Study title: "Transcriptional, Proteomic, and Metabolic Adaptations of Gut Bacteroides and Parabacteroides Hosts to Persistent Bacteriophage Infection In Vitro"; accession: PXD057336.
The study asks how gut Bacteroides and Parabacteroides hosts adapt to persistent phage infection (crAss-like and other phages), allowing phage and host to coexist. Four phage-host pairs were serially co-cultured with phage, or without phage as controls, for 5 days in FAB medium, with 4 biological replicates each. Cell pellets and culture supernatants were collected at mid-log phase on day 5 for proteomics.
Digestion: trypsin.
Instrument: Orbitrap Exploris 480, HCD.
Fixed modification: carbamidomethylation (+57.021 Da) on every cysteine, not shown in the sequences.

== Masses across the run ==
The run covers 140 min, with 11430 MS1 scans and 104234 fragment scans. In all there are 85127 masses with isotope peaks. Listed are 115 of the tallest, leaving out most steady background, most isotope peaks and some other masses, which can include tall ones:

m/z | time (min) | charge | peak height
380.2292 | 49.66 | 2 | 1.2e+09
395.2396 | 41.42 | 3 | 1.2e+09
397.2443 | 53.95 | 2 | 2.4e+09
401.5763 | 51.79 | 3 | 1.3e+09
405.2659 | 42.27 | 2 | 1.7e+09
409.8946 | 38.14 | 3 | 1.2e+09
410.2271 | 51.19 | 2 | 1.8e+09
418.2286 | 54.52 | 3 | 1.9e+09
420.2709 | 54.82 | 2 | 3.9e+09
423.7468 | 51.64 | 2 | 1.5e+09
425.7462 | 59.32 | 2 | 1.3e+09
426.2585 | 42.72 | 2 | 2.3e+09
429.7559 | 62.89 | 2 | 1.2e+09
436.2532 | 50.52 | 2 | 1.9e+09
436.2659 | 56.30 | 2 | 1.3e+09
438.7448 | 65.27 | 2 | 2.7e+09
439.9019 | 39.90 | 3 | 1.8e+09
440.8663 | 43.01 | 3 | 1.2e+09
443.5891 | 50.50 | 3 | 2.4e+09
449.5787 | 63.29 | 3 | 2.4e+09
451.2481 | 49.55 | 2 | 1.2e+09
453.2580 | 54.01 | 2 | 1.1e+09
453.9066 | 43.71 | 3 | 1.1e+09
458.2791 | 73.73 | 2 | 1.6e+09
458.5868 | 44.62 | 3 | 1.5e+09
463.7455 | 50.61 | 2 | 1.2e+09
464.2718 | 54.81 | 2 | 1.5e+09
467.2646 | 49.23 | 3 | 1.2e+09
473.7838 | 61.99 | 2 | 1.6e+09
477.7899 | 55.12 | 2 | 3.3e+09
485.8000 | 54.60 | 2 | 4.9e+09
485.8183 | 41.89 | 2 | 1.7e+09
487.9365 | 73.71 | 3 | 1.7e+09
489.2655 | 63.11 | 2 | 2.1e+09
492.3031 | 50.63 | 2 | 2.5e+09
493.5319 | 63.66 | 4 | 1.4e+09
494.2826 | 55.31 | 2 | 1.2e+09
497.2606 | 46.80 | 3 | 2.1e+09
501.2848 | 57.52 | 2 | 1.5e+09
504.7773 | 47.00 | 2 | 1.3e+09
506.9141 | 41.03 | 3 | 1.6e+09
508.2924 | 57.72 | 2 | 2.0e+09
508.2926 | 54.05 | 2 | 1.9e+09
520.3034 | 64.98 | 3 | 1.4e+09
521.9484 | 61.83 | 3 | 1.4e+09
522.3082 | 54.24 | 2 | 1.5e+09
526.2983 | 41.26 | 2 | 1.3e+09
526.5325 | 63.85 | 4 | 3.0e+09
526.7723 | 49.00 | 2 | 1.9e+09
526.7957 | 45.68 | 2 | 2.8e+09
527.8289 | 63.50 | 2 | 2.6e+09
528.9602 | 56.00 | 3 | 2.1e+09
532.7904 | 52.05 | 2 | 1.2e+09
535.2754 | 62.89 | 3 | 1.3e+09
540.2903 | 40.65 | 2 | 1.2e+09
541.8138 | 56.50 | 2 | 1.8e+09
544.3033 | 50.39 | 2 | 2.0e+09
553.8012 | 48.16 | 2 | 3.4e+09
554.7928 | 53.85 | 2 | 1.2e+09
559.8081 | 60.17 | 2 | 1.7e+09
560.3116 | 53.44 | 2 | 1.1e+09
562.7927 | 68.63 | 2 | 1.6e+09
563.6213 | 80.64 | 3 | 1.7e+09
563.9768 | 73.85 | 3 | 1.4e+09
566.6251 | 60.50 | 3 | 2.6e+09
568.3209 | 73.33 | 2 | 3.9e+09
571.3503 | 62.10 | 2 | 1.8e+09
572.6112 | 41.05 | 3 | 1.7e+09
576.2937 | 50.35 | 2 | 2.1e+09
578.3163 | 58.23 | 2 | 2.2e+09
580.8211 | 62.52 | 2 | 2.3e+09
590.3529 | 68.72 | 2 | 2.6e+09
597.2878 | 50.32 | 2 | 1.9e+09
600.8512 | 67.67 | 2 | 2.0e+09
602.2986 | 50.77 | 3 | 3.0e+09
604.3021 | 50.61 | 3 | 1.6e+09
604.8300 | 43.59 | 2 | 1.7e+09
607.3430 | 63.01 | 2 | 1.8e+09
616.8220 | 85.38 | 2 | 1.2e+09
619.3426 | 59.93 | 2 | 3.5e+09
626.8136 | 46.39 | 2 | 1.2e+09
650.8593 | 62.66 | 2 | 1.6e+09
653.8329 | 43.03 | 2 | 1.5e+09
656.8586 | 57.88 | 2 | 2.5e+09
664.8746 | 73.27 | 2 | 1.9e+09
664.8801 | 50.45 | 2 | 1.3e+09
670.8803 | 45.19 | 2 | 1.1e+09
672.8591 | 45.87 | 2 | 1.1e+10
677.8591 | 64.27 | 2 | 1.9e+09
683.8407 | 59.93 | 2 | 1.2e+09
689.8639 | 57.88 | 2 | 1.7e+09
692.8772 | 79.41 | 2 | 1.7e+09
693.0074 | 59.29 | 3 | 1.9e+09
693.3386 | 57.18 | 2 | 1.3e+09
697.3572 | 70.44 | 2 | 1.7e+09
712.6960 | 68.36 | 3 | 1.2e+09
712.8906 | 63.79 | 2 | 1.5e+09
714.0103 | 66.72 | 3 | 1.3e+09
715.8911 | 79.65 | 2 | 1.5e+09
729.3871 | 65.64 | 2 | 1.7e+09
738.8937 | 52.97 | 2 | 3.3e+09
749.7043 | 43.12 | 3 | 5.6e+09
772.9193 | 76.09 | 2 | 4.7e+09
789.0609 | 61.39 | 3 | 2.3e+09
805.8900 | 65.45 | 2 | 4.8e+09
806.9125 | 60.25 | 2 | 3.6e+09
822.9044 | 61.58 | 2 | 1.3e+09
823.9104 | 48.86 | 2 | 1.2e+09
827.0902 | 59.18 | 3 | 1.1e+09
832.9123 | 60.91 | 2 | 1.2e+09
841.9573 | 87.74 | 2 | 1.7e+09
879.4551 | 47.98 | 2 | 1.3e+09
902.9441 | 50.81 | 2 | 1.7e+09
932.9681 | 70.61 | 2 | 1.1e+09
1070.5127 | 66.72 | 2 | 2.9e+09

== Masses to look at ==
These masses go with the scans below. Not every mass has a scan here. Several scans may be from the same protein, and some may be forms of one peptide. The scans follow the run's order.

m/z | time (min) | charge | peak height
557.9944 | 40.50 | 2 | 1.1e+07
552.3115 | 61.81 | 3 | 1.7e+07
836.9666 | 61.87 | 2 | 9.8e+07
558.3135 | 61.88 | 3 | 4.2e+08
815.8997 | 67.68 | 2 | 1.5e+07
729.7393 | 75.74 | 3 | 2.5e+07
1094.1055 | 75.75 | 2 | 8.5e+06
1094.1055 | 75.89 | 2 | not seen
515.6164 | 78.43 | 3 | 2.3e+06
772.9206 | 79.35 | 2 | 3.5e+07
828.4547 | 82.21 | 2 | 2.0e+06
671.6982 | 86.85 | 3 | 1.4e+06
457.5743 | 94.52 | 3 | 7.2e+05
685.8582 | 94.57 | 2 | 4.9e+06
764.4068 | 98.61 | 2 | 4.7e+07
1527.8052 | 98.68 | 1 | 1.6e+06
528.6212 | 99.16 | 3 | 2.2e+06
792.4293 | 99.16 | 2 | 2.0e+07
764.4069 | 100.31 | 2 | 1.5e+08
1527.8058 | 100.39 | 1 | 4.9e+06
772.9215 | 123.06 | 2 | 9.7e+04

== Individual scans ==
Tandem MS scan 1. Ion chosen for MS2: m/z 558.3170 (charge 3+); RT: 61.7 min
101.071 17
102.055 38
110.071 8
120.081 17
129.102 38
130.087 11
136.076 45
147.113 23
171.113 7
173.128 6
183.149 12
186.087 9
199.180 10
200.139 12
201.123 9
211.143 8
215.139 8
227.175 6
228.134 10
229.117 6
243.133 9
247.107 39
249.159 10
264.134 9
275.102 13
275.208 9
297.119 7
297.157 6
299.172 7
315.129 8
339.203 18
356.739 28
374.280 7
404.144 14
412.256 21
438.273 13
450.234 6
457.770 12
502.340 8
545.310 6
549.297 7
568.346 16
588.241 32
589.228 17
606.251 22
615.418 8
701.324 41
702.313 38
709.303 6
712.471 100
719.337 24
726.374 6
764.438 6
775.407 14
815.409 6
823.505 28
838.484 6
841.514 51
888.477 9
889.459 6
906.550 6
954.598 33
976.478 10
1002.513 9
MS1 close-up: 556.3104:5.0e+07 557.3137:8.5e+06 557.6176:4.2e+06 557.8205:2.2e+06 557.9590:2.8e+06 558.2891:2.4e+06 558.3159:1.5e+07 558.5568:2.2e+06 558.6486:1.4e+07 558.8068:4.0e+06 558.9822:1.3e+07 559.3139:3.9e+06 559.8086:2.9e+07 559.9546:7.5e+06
Peptide: QYEANIIEPLQVKK [90%]
From: Cell surface protein (DWX27_23740, A0AAQ0LIL2, Bacteroides intestinalis)
Interpreted peaks:
a1 101.071
imm E 102.055
y1-H2O 129.102
y1-NH3 130.087
imm Y 136.076
y1 147.113
internal PL-CO 183.149
internal AN 186.087
internal II-CO 199.180
internal NI-CO 200.139
internal PL 211.143
internal IE-CO 215.139
internal II 227.175
internal NI 228.134
internal IE 243.133
a2 264.134
b2-NH3 275.102
y2 275.208
internal EAN-H2O 297.119
internal ANI 299.172
internal EAN 315.129
internal PLQ 339.203
y6++ 356.739
y3 374.280
b3-NH3 404.144
y7-H2O++ 412.256
internal PLQV 438.273
y4 502.340
b5-H2O 588.241
b5-NH3 589.228
b5 606.251
y5 615.418
b6-H2O 701.324
b6-NH3 702.313
y6 712.471
b6 719.337
y7-H2O 823.505
y7 841.514
y8 954.598

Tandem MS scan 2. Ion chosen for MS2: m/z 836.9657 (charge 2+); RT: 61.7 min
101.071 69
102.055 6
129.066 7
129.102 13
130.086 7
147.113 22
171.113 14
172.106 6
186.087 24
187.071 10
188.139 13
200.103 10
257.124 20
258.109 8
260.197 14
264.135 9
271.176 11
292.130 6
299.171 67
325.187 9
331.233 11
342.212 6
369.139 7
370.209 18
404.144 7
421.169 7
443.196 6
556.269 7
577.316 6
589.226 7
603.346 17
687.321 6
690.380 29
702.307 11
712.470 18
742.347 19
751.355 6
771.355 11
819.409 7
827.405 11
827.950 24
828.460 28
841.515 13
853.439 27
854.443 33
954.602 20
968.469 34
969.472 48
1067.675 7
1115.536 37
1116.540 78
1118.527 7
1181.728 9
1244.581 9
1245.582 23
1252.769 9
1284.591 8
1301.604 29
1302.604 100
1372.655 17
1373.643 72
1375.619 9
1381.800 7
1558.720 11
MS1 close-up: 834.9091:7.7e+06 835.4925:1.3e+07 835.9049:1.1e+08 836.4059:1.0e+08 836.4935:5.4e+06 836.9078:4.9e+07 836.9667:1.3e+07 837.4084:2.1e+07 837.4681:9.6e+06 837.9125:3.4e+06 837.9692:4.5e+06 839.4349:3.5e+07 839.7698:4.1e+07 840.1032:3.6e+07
Same neutral mass as scan 1, at another charge and at about the same time. Shared peaks include scan 1's y1, y6, y7 and y8.
Peptide: QYEANIIEPLQVKK [99%]
From: Cell surface protein (DWX27_23740, A0AAQ0LIL2, Bacteroides intestinalis)
Interpreted peaks:
a1 101.071
imm E 102.055
y1-H2O 129.102
y1-NH3 130.086
y1 147.113
a2 264.135
b2 292.130
b3-NH3 404.144
b3 421.169
b5-NH3 589.226
b6-NH3 702.307
y6 712.470
prec-H2O++ 827.950
prec-NH3++ 828.460
y7 841.515
y8 954.602
y9 1067.675
y10 1181.728
y11 1252.769
y12 1381.800
Probably mixed in: IGQAGEFDYSGSQALK [z=2] - b2 171.113, y2 260.197, b3 299.171, y3 331.233, b4 370.209, b6 556.269, y6 603.346, y7 690.380, y8 853.439, y9 968.469, y10 1115.536, y11 1244.581, y12 1301.604

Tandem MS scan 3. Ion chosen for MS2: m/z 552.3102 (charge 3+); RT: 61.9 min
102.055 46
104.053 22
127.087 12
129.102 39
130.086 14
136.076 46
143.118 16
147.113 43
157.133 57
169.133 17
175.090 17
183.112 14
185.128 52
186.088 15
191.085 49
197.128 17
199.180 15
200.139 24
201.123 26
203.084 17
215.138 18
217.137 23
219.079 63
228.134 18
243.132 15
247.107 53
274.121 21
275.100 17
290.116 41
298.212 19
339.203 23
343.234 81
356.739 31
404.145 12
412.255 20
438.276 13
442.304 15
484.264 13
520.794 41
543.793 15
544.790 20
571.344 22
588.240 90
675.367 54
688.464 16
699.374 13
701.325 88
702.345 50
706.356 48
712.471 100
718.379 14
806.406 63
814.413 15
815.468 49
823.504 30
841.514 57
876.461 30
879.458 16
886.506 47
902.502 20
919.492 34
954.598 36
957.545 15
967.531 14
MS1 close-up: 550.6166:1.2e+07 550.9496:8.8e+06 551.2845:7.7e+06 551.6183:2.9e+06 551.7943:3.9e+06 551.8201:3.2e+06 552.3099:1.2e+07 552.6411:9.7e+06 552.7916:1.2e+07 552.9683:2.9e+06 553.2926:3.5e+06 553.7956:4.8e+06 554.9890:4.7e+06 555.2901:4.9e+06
Peptide: QYE[-18.0106]ANIIEPLQVKK [20%]; QYEANIIE[-18.0106]PLQVKK [5%]; another sequence or form [75%]
The peaks do not settle the modification site.
From: Cell surface protein (DWX27_23740, A0AAQ0LIL2, Bacteroides intestinalis), if the peptide is right
Interpreted peaks, assuming the first:
imm E 102.055
y1-H2O 129.102
y1-NH3 130.086
imm Y 136.076
y1 147.113
b2-H2O 274.121
b2-NH3 275.100
internal PLQ 339.203
y6++ 356.739
y7-H2O++ 412.255
b5 588.240
b6 701.325
y6 712.471
b7 814.413
y7-H2O 823.504
y7 841.514
y8 954.598

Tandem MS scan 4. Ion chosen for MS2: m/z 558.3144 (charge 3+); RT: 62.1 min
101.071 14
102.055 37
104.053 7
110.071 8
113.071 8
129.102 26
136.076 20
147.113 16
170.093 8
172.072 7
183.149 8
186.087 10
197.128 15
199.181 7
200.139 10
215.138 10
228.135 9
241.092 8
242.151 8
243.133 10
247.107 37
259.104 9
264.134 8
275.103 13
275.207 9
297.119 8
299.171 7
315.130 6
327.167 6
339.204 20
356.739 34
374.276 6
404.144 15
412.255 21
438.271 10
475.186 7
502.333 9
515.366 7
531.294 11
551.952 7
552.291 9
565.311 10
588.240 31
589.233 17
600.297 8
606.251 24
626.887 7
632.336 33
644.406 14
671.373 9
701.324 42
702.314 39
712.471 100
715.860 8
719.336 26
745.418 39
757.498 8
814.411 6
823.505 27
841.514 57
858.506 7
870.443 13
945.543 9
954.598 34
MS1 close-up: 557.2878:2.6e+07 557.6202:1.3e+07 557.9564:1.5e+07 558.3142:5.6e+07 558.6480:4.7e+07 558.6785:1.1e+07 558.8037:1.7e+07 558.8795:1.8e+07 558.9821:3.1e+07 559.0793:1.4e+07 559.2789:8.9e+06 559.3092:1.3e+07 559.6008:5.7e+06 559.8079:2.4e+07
Same neutral mass as scan 2, in a different charge state and at about the same time. Recurring here: that scan's y1, y6, y7 and y8.
Peptide: QYEANIIEPLQVKK [99%]
From: Cell surface protein (DWX27_23740, A0AAQ0LIL2, Bacteroides intestinalis)
Interpreted peaks:
a1 101.071
imm E 102.055
y1-H2O 129.102
imm Y 136.076
y1 147.113
internal AN 186.087
internal NI-CO 200.139
internal IE-CO 215.138
internal NI 228.135
internal LQ 242.151
internal IE 243.133
a2 264.134
b2-NH3 275.103
y2 275.207
internal EAN-H2O 297.119
internal ANI 299.171
internal EAN 315.130
internal PLQ 339.204
y6++ 356.739
y3 374.276
b3-NH3 404.144
y7-H2O++ 412.255
internal PLQV 438.271
b4-NH3 475.186
y4 502.333
b5-H2O 588.240
b5 606.251
y11++ 626.887
b6-H2O 701.324
b6-NH3 702.314
y6 712.471
b6 719.336
b7-H2O 814.411
y7-H2O 823.505
y7 841.514
y8 954.598
Probably mixed in: GNSLLTELNR [z=2] - b2 172.072, b3 259.104, y5 632.336, y6 745.418, y7 858.506

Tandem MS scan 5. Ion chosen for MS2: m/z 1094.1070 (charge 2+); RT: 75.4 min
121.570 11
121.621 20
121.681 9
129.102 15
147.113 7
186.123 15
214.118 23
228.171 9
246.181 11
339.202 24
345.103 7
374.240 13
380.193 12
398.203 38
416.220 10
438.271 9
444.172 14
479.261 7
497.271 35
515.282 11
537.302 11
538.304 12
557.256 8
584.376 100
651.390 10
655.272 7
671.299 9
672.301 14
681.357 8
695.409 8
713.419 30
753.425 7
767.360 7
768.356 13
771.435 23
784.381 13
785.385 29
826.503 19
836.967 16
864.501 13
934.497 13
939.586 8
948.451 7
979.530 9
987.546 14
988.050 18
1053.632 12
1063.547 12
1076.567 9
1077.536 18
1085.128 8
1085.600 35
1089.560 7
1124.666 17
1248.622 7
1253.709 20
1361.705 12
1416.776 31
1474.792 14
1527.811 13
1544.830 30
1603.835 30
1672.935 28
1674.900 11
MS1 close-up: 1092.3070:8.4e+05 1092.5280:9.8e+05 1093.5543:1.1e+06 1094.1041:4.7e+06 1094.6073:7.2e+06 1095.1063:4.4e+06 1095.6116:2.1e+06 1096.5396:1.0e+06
Peptide: NVTTVKQYEANIIEPLQVK [99%]
From: Cell surface protein (DWX27_23740, A0AAQ0LIL2, Bacteroides intestinalis)
Interpreted peaks:
y1-H2O 129.102
y1 147.113
a2 186.123
b2 214.118
y2-H2O 228.171
y2 246.181
internal PLQ 339.202
y3 374.240
b4-H2O 398.203
internal PLQV 438.271
b5-H2O 497.271
b5 515.282
y5 584.376
b12++ 681.357
y6-H2O 695.409
y6 713.419
b7-H2O 753.425
b7 771.435
y7 826.503
y14++ 836.967
b8 934.497
y8 939.586
y17++ 987.546
y17++ iso1 988.050
y9 1053.632
b9 1063.547
prec-NH3++ 1085.600
y10 1124.666
b11 1248.622
y11 1253.709
b12 1361.705
y12 1416.776
b13 1474.792
y13-NH3 1527.811
y13 1544.830
b14 1603.835
y14 1672.935

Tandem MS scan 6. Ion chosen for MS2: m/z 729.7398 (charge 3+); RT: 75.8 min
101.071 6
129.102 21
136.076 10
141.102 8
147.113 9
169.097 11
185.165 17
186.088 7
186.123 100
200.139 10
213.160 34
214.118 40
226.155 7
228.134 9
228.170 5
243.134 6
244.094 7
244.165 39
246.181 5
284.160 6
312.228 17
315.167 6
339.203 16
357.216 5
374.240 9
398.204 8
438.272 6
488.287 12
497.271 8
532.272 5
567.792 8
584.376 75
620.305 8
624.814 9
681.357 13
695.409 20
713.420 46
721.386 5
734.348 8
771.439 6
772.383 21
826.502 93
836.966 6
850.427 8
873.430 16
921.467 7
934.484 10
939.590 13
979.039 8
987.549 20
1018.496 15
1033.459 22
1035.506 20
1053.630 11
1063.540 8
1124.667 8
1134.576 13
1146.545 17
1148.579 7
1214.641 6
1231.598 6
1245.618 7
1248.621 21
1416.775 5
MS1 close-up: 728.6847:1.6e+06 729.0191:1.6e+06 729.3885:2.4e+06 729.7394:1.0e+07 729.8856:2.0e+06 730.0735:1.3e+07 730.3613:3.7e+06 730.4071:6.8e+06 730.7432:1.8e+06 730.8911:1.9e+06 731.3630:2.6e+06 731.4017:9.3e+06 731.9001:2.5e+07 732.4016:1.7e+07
The same neutral mass as scan 5, in a different charge state and at about the same time. Shared peaks include scan 5's y6, y7, y8, y9, y10, y12, y14++ and y17++.
Peptide: NVTTVKQYEANIIEPLQVK [99%]
From: Cell surface protein (DWX27_23740, A0AAQ0LIL2, Bacteroides intestinalis)
Interpreted peaks:
imm Q 101.071
y1-H2O 129.102
imm Y 136.076
y1 147.113
internal AN 186.088
a2 186.123
internal NI-CO 200.139
b2 214.118
internal NI 228.134
y2-H2O 228.170
internal IE 243.134
y4++ 244.165
y2 246.181
b3 315.167
internal PLQ 339.203
y6++ 357.216
y3 374.240
b4-H2O 398.204
internal PLQV 438.272
b5-H2O 497.271
b9++ 532.272
b10++ 567.792
y5 584.376
b11++ 624.814
b12++ 681.357
y6-H2O 695.409
y6 713.420
b7 771.439
y7 826.502
y14++ 836.966
y8 939.590
y17-NH3++ 979.039
y17++ 987.549
y9 1053.630
b9 1063.540
y10 1124.667
b10 1134.576
b11-NH3 1231.598
b11 1248.621
y12 1416.775
Probably mixed in: VLVLCTPDAEAAAK [z=2] - b2 213.160, b3 312.228, y8 772.383, y9 873.430, y10 1033.459, y11 1146.545, y12 1245.618

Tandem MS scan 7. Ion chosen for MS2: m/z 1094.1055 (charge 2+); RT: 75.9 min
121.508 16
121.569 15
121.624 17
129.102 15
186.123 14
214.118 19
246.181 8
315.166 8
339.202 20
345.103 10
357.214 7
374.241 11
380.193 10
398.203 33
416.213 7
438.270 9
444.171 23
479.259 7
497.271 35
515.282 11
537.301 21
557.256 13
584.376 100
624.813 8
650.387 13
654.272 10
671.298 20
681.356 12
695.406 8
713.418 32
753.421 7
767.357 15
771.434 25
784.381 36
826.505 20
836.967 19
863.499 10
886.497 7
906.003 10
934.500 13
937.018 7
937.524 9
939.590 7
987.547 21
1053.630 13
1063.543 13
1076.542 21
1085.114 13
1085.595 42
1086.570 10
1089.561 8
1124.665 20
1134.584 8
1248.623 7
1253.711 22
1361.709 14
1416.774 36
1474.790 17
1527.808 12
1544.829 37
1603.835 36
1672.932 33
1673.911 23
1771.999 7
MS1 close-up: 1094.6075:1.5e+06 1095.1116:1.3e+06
The same neutral mass as scan 6, in a different charge state and at about the same time. Recurring here: scan 6's y6, y7, y8, y9, y10, y12, y14++ and y17++.
Peptide: NVTTVKQYEANIIEPLQVK [99%]
From: Cell surface protein (DWX27_23740, A0AAQ0LIL2, Bacteroides intestinalis)
Interpreted peaks:
y1-H2O 129.102
a2 186.123
b2 214.118
y2 246.181
b3 315.166
internal PLQ 339.202
y3-NH3 357.214
y3 374.241
b4-H2O 398.203
b4 416.213
internal PLQV 438.270
b5-H2O 497.271
b5 515.282
y5 584.376
b11++ 624.813
b12++ 681.356
y6-H2O 695.406
y6 713.418
b7-H2O 753.421
b7 771.434
y7 826.505
y14++ 836.967
y15++ 886.497
b8 934.500
y16++ 937.018
y16++ iso1 937.524
y8 939.590
y17++ 987.547
y9 1053.630
b9 1063.543
prec-NH3++ 1085.595
y10 1124.665
b10 1134.584
b11 1248.623
y11 1253.711
b12 1361.709
y12 1416.774
b13 1474.790
y13-NH3 1527.808
y13 1544.829
b14 1603.835
y14 1672.932
y15 1771.999

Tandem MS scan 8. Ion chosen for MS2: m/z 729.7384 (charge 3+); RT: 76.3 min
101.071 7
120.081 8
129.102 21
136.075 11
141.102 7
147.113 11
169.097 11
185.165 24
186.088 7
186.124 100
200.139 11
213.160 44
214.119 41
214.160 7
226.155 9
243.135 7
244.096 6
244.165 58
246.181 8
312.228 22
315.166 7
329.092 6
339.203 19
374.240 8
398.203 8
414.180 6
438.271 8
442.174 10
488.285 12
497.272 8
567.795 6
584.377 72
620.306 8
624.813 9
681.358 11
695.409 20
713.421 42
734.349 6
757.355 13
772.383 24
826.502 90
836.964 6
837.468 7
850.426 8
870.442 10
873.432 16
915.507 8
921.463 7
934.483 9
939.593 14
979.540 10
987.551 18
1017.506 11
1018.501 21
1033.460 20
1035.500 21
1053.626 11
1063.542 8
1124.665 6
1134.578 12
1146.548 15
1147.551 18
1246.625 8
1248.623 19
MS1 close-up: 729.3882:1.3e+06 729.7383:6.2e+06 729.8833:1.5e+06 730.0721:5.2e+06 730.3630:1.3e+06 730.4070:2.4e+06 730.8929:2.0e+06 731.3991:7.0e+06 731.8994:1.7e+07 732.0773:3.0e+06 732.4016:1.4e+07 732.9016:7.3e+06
The same neutral mass as scan 7, in a different charge state and at about the same time. Recurring here: scan 7's y5, y6, y7, y8, y9, y10, y14++ and y17++.
Peptide: NVTTVKQYEANIIEPLQVK [99%]
From: Cell surface protein (DWX27_23740, A0AAQ0LIL2, Bacteroides intestinalis)
Interpreted peaks:
imm Q 101.071
y1-H2O 129.102
imm Y 136.075
y1 147.113
internal AN 186.088
a2 186.124
b2 214.119
internal IE 243.135
y4++ 244.165
y2 246.181
b3 315.166
internal PLQ 339.203
y3 374.240
b4-H2O 398.203
internal PLQV 438.271
b5-H2O 497.272
b10++ 567.795
y5 584.377
b11++ 624.813
b12++ 681.358
y6-H2O 695.409
y6 713.421
y7 826.502
y14++ 836.964
y14++ iso1 837.468
y8 939.593
y17++ 987.551
y9 1053.626
b9 1063.542
y10 1124.665
b10 1134.578
b11 1248.623

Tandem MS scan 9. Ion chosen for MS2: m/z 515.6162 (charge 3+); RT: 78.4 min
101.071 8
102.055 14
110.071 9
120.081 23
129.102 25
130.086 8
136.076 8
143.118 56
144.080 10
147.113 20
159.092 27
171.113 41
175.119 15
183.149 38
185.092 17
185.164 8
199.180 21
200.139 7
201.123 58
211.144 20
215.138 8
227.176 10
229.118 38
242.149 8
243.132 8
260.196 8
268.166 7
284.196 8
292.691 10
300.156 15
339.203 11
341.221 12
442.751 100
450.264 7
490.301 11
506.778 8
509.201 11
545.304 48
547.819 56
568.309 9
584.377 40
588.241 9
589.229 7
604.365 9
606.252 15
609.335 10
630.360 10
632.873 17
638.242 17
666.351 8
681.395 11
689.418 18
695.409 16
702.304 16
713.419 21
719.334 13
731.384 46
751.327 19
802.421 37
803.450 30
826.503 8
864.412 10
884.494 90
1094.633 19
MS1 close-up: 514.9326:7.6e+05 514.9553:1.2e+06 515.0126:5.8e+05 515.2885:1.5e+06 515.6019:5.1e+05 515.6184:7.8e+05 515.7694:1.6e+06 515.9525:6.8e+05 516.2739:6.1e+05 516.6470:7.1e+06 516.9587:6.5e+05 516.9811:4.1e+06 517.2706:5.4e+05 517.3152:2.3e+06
Relative to scan 2, this peptide measures about 128.09 Da lighter. Recurring here: that scan's y1. Moved by the same mass: that scan's y6 to 584.377 (y5 here), y7 to 713.419 (y6 here), y8 to 826.503 (y7 here).
Peptide: QYEANIIEPLQVK [90%]
From: Cell surface protein (DWX27_23740, A0AAQ0LIL2, Bacteroides intestinalis)
Interpreted peaks:
a1 101.071
imm E 102.055
y1-H2O 129.102
y1-NH3 130.086
imm Y 136.076
y1 147.113
y5++ 292.691
y5 584.377
b5-H2O 588.241
b5-NH3 589.229
b5 606.252
y6-H2O 695.409
b6-NH3 702.304
y6 713.419
b6 719.334
y7 826.503
Probably mixed in: DLAWGLAER [z=2] - y1 175.119, b2 229.118, b3 300.156, y5 545.304, y6 731.384, y7 802.421

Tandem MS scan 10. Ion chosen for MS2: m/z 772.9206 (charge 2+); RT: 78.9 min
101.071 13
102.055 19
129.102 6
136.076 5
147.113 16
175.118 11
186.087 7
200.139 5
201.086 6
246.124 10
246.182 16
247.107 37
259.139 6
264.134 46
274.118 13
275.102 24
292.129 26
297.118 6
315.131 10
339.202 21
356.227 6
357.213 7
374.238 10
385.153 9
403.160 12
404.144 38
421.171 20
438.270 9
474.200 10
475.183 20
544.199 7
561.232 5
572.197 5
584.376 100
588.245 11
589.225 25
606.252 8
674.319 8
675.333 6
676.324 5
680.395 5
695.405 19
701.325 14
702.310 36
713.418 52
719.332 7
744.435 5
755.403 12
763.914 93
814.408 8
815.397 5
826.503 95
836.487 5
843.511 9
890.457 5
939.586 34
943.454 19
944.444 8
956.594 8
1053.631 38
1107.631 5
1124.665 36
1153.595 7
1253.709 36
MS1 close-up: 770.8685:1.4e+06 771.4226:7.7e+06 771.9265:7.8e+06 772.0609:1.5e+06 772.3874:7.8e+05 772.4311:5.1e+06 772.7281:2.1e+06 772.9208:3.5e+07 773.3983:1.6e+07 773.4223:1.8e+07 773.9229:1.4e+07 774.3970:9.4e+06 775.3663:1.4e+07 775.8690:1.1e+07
Same neutral mass as scan 9, at another charge. Shared peaks include scan 9's b5, b6, y1, y5, y6 and y7.
Peptide: QYEANIIEPLQVK [99%]
From: Cell surface protein (DWX27_23740, A0AAQ0LIL2, Bacteroides intestinalis)
Interpreted peaks:
a1 101.071
imm E 102.055
y1-H2O 129.102
imm Y 136.076
y1 147.113
internal AN 186.087
internal EA 201.086
y2 246.182
a2 264.134
b2-H2O 274.118
b2-NH3 275.102
b2 292.129
internal EAN-H2O 297.118
internal EAN 315.131
internal PLQ 339.202
y3-H2O 356.227
y6++ 357.213
y3 374.238
b3-H2O 403.160
b3-NH3 404.144
b3 421.171
internal PLQV 438.270
b4-H2O 474.200
b4-NH3 475.183
y5 584.376
b5-H2O 588.245
b5-NH3 589.225
b5 606.252
y6-H2O 695.405
b6-H2O 701.325
b6-NH3 702.310
y6 713.418
b6 719.332
prec-H2O++ 763.914
b7-H2O 814.408
b7-NH3 815.397
y7 826.503
y8 939.586
b8-H2O 943.454
b8-NH3 944.444
y9 1053.631
y10-NH3 1107.631
y10 1124.665
b10-H2O 1153.595
y11 1253.709

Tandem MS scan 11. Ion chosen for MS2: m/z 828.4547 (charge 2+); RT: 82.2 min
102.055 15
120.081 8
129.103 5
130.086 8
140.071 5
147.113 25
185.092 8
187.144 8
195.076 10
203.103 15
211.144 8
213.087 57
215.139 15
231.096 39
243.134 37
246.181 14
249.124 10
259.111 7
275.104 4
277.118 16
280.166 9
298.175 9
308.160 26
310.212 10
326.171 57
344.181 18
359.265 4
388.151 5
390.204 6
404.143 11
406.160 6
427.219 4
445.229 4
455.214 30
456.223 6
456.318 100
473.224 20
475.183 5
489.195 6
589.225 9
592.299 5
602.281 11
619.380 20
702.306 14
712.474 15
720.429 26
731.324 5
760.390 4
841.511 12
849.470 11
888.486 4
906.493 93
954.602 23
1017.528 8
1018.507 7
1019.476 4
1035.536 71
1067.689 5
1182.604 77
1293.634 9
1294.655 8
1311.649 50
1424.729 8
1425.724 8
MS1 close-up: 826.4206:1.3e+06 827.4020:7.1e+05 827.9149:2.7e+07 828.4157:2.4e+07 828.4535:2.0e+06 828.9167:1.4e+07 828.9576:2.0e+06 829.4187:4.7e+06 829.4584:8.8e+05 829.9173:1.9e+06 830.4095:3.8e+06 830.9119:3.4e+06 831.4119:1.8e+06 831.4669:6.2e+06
Compared with scan 2, the neutral mass is about 17.02 Da lighter. Shared peaks include scan 2's y1, y6, y7, y8 and y9. Shifted by that mass: that scan's b2 to 275.104, b3 to 404.143.
Peptide: [-17.0265]-QYEANIIEPLQVKK [90%]
From: Cell surface protein (DWX27_23740, A0AAQ0LIL2, Bacteroides intestinalis)
Interpreted peaks:
imm E 102.055
y1-H2O 129.103
y1-NH3 130.086
y1 147.113
b2 275.104
b3 404.143
b4 475.183
b5 589.225
b6 702.306
y6 712.474
y7 841.511
y8 954.602
y9 1067.689
Probably mixed in: ETIEFEGETYPLVK [z=2] - b2 231.096, y2 246.181, b3 344.181, y3 359.265, y4 456.318, b4 473.224, y5 619.380, y6 720.429, y7 849.470, y8 906.493, y9 1035.536, y10 1182.604, y11 1311.649, y12 1424.729

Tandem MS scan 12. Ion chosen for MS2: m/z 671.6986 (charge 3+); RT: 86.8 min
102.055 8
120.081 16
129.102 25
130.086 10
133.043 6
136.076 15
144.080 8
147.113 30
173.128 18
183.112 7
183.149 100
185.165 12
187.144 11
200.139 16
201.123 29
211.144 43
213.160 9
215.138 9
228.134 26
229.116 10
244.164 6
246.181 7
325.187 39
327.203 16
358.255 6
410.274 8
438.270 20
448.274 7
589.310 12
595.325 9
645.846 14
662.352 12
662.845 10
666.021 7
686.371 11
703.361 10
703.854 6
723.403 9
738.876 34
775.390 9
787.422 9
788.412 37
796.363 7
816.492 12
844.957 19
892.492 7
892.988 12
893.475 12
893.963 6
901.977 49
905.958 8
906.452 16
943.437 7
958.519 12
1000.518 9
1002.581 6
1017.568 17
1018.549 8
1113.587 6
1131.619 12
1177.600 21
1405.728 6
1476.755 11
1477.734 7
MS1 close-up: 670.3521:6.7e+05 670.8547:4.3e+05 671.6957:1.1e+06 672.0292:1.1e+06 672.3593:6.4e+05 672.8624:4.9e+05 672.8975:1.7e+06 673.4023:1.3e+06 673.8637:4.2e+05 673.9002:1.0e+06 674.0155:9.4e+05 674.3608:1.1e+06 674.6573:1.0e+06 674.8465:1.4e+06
Peptide: PINLVADICGNGKNVTTVK [99%]
From: Cell surface protein (DWX27_23740, A0AAQ0LIL2, Bacteroides intestinalis)
Interpreted peaks:
y1-H2O 129.102
y1-NH3 130.086
imm C(cam) 133.043
y1 147.113
internal VT-CO 173.128
internal VT-H2O 183.112
a2 183.149
internal LV-CO 185.165
internal IN-CO 200.139
internal VT 201.123
b2 211.144
internal LV 213.160
internal IN 228.134
internal DI 229.116
y2 246.181
b3 325.187
internal NLV 327.203
a4 410.274
b4 438.270
y4 448.274
y11++ 589.310
y12++ 645.846
prec-NH3+++ 666.021
y13++ 703.361
b7 723.403
y14++ 738.876
y15++ 788.412
y16++ 844.957
y17-NH3++ 893.475
y17++ 901.977
y18++ 958.519
y10 1017.568
y11 1177.600
y13 1405.728
y14 1476.755

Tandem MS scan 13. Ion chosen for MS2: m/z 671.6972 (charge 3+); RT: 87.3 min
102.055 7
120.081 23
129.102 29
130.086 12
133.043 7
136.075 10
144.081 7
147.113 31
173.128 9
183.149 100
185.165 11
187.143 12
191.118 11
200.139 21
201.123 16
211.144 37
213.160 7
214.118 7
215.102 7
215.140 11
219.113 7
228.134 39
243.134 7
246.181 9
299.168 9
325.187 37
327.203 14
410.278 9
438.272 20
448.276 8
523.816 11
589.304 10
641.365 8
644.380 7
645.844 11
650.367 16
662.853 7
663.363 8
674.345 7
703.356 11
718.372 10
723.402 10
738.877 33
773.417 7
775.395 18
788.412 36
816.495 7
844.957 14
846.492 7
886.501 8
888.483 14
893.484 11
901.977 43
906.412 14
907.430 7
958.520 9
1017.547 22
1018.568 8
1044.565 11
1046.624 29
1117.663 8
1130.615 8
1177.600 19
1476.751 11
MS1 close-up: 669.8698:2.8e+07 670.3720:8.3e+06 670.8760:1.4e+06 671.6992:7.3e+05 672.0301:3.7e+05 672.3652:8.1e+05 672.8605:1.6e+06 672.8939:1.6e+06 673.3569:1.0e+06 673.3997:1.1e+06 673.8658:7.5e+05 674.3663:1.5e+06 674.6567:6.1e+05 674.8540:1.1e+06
Same precursor as scan 12. The peaks in common include scan 12's y12++, y13++, y14, y14++, y15++, y16++, y17++ and y18++.
Peptide: PINLVADICGNGKNVTTVK [99%]
From: Cell surface protein (DWX27_23740, A0AAQ0LIL2, Bacteroides intestinalis)
Interpreted peaks:
y1-H2O 129.102
y1-NH3 130.086
imm C(cam) 133.043
y1 147.113
internal VT-CO 173.128
a2 183.149
internal LV-CO 185.165
internal IN-CO 200.139
internal VT 201.123
b2 211.144
internal LV 213.160
internal NV 214.118
internal IN 228.134
y2 246.181
b3 325.187
internal NLV 327.203
a4 410.278
b4 438.272
y4 448.276
y11++ 589.304
y12++ 645.844
y13++ 703.356
b7 723.402
y14++ 738.877
y15++ 788.412
y16++ 844.957
y17++ 901.977
y18++ 958.520
y11 1177.600
y14 1476.751

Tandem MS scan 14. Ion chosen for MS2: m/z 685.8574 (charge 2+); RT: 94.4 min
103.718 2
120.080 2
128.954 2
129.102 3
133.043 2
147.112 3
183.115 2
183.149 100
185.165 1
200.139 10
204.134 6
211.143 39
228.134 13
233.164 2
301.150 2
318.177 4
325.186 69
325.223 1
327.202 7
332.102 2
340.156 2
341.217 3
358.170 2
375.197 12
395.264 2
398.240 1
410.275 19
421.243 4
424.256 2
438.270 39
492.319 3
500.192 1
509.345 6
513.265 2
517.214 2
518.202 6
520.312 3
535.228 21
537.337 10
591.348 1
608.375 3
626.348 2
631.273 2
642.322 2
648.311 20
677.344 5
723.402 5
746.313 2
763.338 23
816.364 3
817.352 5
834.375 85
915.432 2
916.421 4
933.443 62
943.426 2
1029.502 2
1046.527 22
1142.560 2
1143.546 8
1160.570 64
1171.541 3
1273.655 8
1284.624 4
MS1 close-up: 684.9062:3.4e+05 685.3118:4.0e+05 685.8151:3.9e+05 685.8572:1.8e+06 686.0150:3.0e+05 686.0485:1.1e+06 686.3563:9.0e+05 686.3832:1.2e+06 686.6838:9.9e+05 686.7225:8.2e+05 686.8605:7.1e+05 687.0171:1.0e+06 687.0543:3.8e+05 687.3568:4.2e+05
Compared with scan 13, the neutral mass is about 642.37 Da lighter. Shared peaks include scan 13's b2, b3, b4, b7 and y1. Shifted by that mass: that scan's y11 to 535.228 (y5 here), y14 to 834.375 (y8 here).
Peptide: PINLVADICGNGK [99%]
From: Cell surface protein (DWX27_23740, A0AAQ0LIL2, Bacteroides intestinalis)
Interpreted peaks:
y1-H2O 129.102
imm C(cam) 133.043
y1 147.112
a2 183.149
internal IN-CO 200.139
y2 204.134
b2 211.143
internal IN 228.134
y3-NH3 301.150
y3 318.177
b3 325.186
internal NLV 327.202
internal CGN 332.102
internal INL 341.217
y4-NH3 358.170
y4 375.197
internal NLVA 398.240
a4 410.275
b4-NH3 421.243
b4 438.270
a5 509.345
y5-NH3 518.202
b5-NH3 520.312
y5 535.228
b5 537.337
b6-NH3 591.348
b6 608.375
y6 648.311
prec-NH3++ 677.344
b7 723.402
y7-NH3 746.313
y7 763.338
y8-H2O 816.364
y8-NH3 817.352
y8 834.375
y9-H2O 915.432
y9-NH3 916.421
y9 933.443
y10-NH3 1029.502
y10 1046.527
y11-H2O 1142.560
y11-NH3 1143.546
y11 1160.570
y12 1273.655

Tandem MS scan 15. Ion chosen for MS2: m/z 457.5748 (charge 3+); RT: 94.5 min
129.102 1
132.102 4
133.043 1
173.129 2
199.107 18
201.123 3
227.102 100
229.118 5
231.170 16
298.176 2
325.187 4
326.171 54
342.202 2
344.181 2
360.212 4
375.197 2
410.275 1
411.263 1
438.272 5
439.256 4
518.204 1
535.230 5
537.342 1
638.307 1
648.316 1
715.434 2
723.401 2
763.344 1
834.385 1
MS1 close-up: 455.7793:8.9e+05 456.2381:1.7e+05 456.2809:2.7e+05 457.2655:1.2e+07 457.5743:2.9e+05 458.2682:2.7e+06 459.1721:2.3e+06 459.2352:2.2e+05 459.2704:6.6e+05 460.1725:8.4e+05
Same neutral mass as scan 14, in a different charge state and at about the same time. Shared peaks include scan 14's b4, b5, b7, y4, y5, y6, y7 and y8.
Peptide: PINLVADICGNGK [90%]
From: Cell surface protein (DWX27_23740, A0AAQ0LIL2, Bacteroides intestinalis)
Interpreted peaks:
y1-H2O 129.102
imm C(cam) 133.043
b3 325.187
y4 375.197
a4 410.275
b4 438.272
y5-NH3 518.204
y5 535.230
b5 537.342
y6 648.316
b7 723.401
y7 763.344
y8 834.385

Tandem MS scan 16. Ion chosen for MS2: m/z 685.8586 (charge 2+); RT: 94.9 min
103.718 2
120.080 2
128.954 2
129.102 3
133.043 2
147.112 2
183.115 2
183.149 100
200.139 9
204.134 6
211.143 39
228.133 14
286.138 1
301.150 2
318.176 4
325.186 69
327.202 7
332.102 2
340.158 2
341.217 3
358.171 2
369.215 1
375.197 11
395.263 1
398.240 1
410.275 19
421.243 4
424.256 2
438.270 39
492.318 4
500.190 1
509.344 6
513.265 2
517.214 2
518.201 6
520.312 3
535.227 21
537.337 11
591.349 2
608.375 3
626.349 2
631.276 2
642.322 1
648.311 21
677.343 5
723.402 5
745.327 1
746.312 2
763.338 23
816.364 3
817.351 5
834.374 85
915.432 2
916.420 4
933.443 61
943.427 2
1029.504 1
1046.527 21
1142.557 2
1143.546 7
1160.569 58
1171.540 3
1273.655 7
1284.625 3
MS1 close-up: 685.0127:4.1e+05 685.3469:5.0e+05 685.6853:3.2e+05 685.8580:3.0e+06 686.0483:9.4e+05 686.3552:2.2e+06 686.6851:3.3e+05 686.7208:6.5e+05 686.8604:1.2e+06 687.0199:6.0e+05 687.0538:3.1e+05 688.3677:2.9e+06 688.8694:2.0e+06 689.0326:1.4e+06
Same neutral mass as scan 15, at another charge and at about the same time. Shared peaks include scan 15's b4, b5, b7, y4, y5, y6, y7 and y8.
Peptide: PINLVADICGNGK [99%]
From: Cell surface protein (DWX27_23740, A0AAQ0LIL2, Bacteroides intestinalis)
Interpreted peaks:
y1-H2O 129.102
imm C(cam) 133.043
y1 147.112
a2 183.149
internal IN-CO 200.139
y2 204.134
b2 211.143
internal IN 228.133
internal VAD 286.138
y3-NH3 301.150
y3 318.176
b3 325.186
internal NLV 327.202
internal CGN 332.102
internal INL 341.217
y4-NH3 358.171
y4 375.197
internal NLVA 398.240
a4 410.275
b4-NH3 421.243
b4 438.270
a5 509.344
y5-NH3 518.201
b5-NH3 520.312
y5 535.227
b5 537.337
b6-NH3 591.349
b6 608.375
y6 648.311
prec-NH3++ 677.343
b7 723.402
y7-H2O 745.327
y7-NH3 746.312
y7 763.338
y8-H2O 816.364
y8-NH3 817.351
y8 834.374
y9-H2O 915.432
y9-NH3 916.420
y9 933.443
y10-NH3 1029.504
y10 1046.527
y11-H2O 1142.557
y11-NH3 1143.546
y11 1160.569
y12 1273.655

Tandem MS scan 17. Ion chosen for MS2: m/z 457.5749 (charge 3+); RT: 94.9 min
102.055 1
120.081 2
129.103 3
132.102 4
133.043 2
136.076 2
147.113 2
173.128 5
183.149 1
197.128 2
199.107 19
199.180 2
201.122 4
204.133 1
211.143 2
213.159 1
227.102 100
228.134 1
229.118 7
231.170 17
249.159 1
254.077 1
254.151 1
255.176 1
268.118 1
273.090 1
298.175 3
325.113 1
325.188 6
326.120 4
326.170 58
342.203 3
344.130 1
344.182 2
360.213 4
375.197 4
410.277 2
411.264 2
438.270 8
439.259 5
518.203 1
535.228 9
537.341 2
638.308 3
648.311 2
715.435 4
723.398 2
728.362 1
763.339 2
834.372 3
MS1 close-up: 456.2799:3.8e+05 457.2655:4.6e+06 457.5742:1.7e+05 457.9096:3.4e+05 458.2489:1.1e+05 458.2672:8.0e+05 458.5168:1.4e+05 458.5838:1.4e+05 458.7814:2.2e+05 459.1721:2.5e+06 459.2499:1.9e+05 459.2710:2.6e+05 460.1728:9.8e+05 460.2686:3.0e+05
Same neutral mass as scan 16, at another charge and at about the same time. Recurring here: that scan's b7, y1, y2, y4, y5, y6, y7 and y8.
Peptide: PINLVADICGNGK [99%]
From: Cell surface protein (DWX27_23740, A0AAQ0LIL2, Bacteroides intestinalis)
Interpreted peaks:
y1-H2O 129.103
imm C(cam) 133.043
y1 147.113
a2 183.149
y2 204.133
b2 211.143
y5++ 268.118
b3 325.188
y4 375.197
a4 410.277
b4 438.270
y5-NH3 518.203
y5 535.228
b5 537.341
y6 648.311
b7 723.398
y7 763.339
y8 834.372

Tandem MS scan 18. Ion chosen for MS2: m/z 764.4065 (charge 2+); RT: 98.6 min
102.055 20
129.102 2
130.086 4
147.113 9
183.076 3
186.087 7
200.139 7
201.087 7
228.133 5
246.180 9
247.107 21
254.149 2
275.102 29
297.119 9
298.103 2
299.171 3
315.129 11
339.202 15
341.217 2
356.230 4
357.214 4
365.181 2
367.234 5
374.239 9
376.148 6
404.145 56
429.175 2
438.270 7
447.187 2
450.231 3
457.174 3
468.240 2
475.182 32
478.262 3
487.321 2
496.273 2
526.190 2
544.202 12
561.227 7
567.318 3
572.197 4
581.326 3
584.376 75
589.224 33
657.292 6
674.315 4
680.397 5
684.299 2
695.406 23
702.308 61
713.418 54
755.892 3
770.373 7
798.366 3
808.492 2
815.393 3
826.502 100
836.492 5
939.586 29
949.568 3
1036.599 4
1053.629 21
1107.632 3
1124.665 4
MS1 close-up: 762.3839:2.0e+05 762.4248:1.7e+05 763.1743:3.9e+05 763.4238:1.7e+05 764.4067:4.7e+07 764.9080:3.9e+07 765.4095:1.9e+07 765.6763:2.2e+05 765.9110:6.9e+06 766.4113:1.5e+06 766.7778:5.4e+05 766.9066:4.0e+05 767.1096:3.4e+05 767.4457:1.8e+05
Compared with scan 10, this peptide measures about 17.03 Da lighter. The peaks in common include that scan's y3, y5, y6, y6++, y7, y8, y9 and y10. Shifted by that mass: that scan's b2 to 275.102, b3 to 404.145, b5 to 589.224, b6 to 702.308.
Peptide: [-17.0265]-QYEANIIEPLQVK [99%]
From: Cell surface protein (DWX27_23740, A0AAQ0LIL2, Bacteroides intestinalis)
Interpreted peaks:
imm E 102.055
y1-H2O 129.102
y1-NH3 130.086
y1 147.113
internal EA-H2O 183.076
internal AN 186.087
internal NI-CO 200.139
internal EA 201.087
internal NI 228.133
y2 246.180
a2 247.107
b2 275.102
internal EAN-H2O 297.119
internal ANI 299.171
internal EAN 315.129
internal PLQ 339.202
internal NII 341.217
y3-H2O 356.230
y6++ 357.214
y3 374.239
a3 376.148
b3 404.145
internal PLQV 438.270
a4 447.187
b4-H2O 457.174
b4 475.182
y4 487.321
a5 561.227
b5-NH3 572.197
y5 584.376
b5 589.224
a6 674.315
b6-H2O 684.299
y6-H2O 695.406
b6 702.308
y6 713.418
prec-NH3++ 755.892
b7-NH3 798.366
y7-H2O 808.492
b7 815.393
y7 826.502
y8 939.586
y9-NH3 1036.599
y9 1053.629
y10-NH3 1107.632
y10 1124.665

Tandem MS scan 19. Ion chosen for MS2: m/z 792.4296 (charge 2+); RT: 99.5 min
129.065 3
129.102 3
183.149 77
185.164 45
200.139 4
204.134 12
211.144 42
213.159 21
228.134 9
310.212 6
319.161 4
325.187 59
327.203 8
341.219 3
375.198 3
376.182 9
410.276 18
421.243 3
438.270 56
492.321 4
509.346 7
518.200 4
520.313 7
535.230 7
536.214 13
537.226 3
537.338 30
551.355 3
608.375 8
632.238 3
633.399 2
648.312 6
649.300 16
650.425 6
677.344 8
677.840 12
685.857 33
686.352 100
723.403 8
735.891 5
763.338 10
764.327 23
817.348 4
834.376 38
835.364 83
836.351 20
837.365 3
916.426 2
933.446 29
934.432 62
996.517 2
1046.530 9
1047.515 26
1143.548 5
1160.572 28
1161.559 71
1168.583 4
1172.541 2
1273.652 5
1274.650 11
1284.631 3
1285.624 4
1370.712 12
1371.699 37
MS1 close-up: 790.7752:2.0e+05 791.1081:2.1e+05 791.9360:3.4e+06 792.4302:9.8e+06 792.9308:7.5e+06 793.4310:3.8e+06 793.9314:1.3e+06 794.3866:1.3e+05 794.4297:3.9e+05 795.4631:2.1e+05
Peptide: LVPINLVADICGN[+0.9840]GK [98%]
From: Cell surface protein (DWX27_23740, A0AAQ0LIL2, Bacteroides intestinalis)
Interpreted peaks:
y1-H2O 129.102
internal PI-CO 183.149
a2 185.164
internal IN-CO 200.139
y2 204.134
internal PI 211.144
b2 213.159
internal IN 228.134
b3 310.212
y3 319.161
internal PIN 325.187
internal NLV 327.203
internal INL 341.219
y4 376.182
internal PINL 438.270
a5 509.346
b5-NH3 520.313
y5 536.214
b5 537.338
internal PINLVA 608.375
b6-NH3 633.399
y6 649.300
b6 650.425
y13-H2O++ 677.344
y13-NH3++ 677.840
y13++ 686.352
y14++ 735.891
y7 764.327
y8-H2O 817.348
y8 835.364
y9-H2O 916.426
y9 934.432
y10 1047.515
y11-H2O 1143.548
y11 1161.559
y12 1274.650
y13 1371.699

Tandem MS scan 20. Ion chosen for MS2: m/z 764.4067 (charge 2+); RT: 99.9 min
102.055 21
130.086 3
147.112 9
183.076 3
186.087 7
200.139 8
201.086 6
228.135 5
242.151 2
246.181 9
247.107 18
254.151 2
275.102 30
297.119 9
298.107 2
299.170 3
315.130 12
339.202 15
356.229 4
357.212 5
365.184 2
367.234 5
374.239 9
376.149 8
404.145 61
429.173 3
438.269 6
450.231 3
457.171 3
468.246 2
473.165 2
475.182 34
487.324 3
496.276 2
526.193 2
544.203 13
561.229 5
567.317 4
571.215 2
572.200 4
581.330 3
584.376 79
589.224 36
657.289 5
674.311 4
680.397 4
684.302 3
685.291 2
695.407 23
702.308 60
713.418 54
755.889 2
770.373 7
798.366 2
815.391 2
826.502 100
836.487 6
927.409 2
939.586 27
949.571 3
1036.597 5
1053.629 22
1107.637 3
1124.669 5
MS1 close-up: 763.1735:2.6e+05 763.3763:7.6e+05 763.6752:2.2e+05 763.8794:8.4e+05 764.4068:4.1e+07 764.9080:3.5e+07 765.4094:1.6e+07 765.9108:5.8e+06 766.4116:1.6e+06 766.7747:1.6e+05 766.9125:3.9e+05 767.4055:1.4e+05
The same precursor as scan 18. Recurring here: scan 18's y4, y5, y6, y6++, y7, y8, y9 and y10.
Peptide: [-17.0265]-QYEANIIEPLQVK [99%]
From: Cell surface protein (DWX27_23740, A0AAQ0LIL2, Bacteroides intestinalis)
Interpreted peaks:
imm E 102.055
y1-NH3 130.086
y1 147.112
internal EA-H2O 183.076
internal AN 186.087
internal NI-CO 200.139
internal EA 201.086
internal NI 228.135
internal LQ 242.151
y2 246.181
a2 247.107
b2 275.102
internal EAN-H2O 297.119
internal ANI 299.170
internal EAN 315.130
internal PLQ 339.202
y3-H2O 356.229
y6++ 357.212
y3 374.239
a3 376.149
b3 404.145
internal PLQV 438.269
b4-H2O 457.171
internal EPLQ 468.246
b4 475.182
y4 487.324
a5 561.229
b5-H2O 571.215
b5-NH3 572.200
y5 584.376
b5 589.224
a6 674.311
b6-H2O 684.302
y6-H2O 695.407
b6 702.308
y6 713.418
prec-NH3++ 755.889
b7-NH3 798.366
b7 815.391
y7 826.502
b8-NH3 927.409
y8 939.586
y9-NH3 1036.597
y9 1053.629
y10-NH3 1107.637
y10 1124.669

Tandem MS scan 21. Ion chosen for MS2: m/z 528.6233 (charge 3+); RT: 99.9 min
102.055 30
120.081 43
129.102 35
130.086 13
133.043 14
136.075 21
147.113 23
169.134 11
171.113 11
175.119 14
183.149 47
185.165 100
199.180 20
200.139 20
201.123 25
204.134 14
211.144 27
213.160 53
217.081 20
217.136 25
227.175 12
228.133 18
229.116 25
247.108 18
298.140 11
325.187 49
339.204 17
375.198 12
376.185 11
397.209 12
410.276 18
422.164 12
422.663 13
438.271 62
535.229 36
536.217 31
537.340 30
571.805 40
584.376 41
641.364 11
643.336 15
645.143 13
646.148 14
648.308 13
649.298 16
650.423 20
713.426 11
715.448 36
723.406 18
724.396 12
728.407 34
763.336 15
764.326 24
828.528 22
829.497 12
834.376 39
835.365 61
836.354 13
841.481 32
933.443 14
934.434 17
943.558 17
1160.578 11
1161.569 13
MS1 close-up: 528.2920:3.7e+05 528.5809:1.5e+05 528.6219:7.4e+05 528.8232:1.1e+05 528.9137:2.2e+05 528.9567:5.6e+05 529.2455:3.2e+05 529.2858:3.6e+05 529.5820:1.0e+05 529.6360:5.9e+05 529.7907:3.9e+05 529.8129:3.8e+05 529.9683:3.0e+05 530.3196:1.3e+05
The same neutral mass as scan 19, at another charge and at about the same time. Shared peaks include scan 19's y2, y4, y5, y6, y7, y8, y9 and y11.
Peptide: LVPINLVADICGN[+0.9840]GK [60%]; LVPINLVADICGNGK selected as M+1 [30%]
Either deamidation, or the instrument picked a heavier isotope.
From: Cell surface protein (DWX27_23740, A0AAQ0LIL2, Bacteroides intestinalis)
Interpreted peaks, assuming the first:
y1-H2O 129.102
y1-NH3 130.086
imm C(cam) 133.043
y1 147.113
a2 185.165
y2 204.134
b2 213.160
internal PIN 325.187
y4 376.185
internal PINL 438.271
y5 536.217
b5 537.340
y6 649.298
b6 650.423
y7 764.326
y8 835.365
y9 934.434
y11 1161.569

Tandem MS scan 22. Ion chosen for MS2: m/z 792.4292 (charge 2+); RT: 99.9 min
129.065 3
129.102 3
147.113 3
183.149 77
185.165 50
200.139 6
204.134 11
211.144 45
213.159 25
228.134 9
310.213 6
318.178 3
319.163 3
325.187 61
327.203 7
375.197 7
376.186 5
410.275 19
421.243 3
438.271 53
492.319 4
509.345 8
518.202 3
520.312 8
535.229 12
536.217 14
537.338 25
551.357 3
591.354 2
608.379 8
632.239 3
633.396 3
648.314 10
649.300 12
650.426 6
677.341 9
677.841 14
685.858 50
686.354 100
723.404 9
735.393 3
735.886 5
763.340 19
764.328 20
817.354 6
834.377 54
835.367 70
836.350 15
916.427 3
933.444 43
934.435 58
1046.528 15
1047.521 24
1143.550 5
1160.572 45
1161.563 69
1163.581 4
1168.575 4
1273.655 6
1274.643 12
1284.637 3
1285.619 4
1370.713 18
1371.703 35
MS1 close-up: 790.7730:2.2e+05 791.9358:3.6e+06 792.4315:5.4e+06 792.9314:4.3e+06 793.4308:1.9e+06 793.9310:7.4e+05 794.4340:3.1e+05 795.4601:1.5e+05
The same precursor as scan 19 and at about the same time. Shared peaks include that scan's y8, y9, y10, y11, y12, y13, y13++ and y14++.
Peptide: LVPINLVADICGN[+0.9840]GK [90%]
From: Cell surface protein (DWX27_23740, A0AAQ0LIL2, Bacteroides intestinalis)
Interpreted peaks:
y1-H2O 129.102
y1 147.113
internal PI-CO 183.149
a2 185.165
internal IN-CO 200.139
y2 204.134
internal PI 211.144
b2 213.159
internal IN 228.134
b3 310.213
y3 319.163
internal PIN 325.187
internal NLV 327.203
y4 376.186
internal PINL 438.271
a5 509.345
b5-NH3 520.312
y5 536.217
b5 537.338
internal PINLVA 608.379
b6-NH3 633.396
y6 649.300
b6 650.426
y13-H2O++ 677.341
y13-NH3++ 677.841
y13++ 686.354
y14++ 735.886
y7 764.328
y8-H2O 817.354
y8 835.367
y9-H2O 916.427
y9 934.435
y10 1047.521
y11-H2O 1143.550
y11 1161.563
y12 1274.643
y13 1371.703

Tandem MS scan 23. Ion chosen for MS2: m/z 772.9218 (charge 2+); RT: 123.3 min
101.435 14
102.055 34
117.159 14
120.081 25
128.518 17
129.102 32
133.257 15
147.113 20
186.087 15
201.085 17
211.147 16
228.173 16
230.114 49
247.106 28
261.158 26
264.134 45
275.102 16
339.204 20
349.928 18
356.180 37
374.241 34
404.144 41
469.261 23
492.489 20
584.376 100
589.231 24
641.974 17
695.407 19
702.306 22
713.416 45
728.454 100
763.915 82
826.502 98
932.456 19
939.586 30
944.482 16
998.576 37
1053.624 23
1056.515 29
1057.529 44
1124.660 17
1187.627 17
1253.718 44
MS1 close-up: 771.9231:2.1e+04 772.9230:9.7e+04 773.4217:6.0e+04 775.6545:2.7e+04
Same neutral mass as scan 9, at another charge, but 45 min later. Shared peaks include that scan's y1, y5, y6 and y7.
Peptide: QYEANIIEPLQVK [99%]
From: Cell surface protein (DWX27_23740, A0AAQ0LIL2, Bacteroides intestinalis)
Interpreted peaks:
imm E 102.055
y1-H2O 129.102
y1 147.113
internal AN 186.087
internal EA 201.085
a2 264.134
b2-NH3 275.102
internal PLQ 339.204
y3 374.241
b3-NH3 404.144
y5 584.376
b5-NH3 589.231
y6-H2O 695.407
b6-NH3 702.306
y6 713.416
prec-H2O++ 763.915
y7 826.502
y8 939.586
y9 1053.624
y10 1124.660
y11 1253.718

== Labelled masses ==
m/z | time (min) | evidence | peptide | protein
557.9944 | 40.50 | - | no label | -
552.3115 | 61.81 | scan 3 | QYE[-18.0106]ANIIEPLQVKK (only a guess) | Cell surface protein (A0AAQ0LIL2), if the peptide is right
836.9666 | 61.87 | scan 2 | QYEANIIEPLQVKK | Cell surface protein (A0AAQ0LIL2)
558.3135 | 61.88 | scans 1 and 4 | QYEANIIEPLQVKK | Cell surface protein (A0AAQ0LIL2)
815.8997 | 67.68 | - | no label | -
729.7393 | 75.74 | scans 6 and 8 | NVTTVKQYEANIIEPLQVK | Cell surface protein (A0AAQ0LIL2)
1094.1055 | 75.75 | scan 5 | NVTTVKQYEANIIEPLQVK | Cell surface protein (A0AAQ0LIL2)
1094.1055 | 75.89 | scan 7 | NVTTVKQYEANIIEPLQVK | Cell surface protein (A0AAQ0LIL2)
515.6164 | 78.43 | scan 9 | QYEANIIEPLQVK | Cell surface protein (A0AAQ0LIL2)
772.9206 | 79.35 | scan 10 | QYEANIIEPLQVK | Cell surface protein (A0AAQ0LIL2)
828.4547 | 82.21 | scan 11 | [-17.0265]-QYEANIIEPLQVKK | Cell surface protein (A0AAQ0LIL2)
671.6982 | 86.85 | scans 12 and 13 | PINLVADICGNGKNVTTVK | Cell surface protein (A0AAQ0LIL2)
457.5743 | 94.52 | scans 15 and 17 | PINLVADICGNGK | Cell surface protein (A0AAQ0LIL2)
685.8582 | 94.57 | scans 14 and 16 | PINLVADICGNGK | Cell surface protein (A0AAQ0LIL2)
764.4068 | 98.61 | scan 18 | [-17.0265]-QYEANIIEPLQVK | Cell surface protein (A0AAQ0LIL2)
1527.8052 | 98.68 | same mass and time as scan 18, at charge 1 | [-17.0265]-QYEANIIEPLQVK | Cell surface protein (A0AAQ0LIL2)
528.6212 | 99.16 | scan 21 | LVPINLVADICGN[+0.9840]GK (uncertain) | Cell surface protein (A0AAQ0LIL2)
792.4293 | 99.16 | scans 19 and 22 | LVPINLVADICGN[+0.9840]GK | Cell surface protein (A0AAQ0LIL2)
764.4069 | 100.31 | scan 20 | [-17.0265]-QYEANIIEPLQVK | Cell surface protein (A0AAQ0LIL2)
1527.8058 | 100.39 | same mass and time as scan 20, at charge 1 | [-17.0265]-QYEANIIEPLQVK | Cell surface protein (A0AAQ0LIL2)
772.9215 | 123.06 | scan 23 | QYEANIIEPLQVK | Cell surface protein (A0AAQ0LIL2)

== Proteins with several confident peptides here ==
- Scans 1, 2, 4, 5, 6, 7, 8, 9, 10, 11, 12, 13, 14, 15, 16, 17, 18, 19, 20, 21, 22 and 23: 6 peptides of Cell surface protein (DWX27_23740, A0AAQ0LIL2, Bacteroides intestinalis). These scans cover residues 856-890 of its 1050 residues. Scan 3 may belong here too.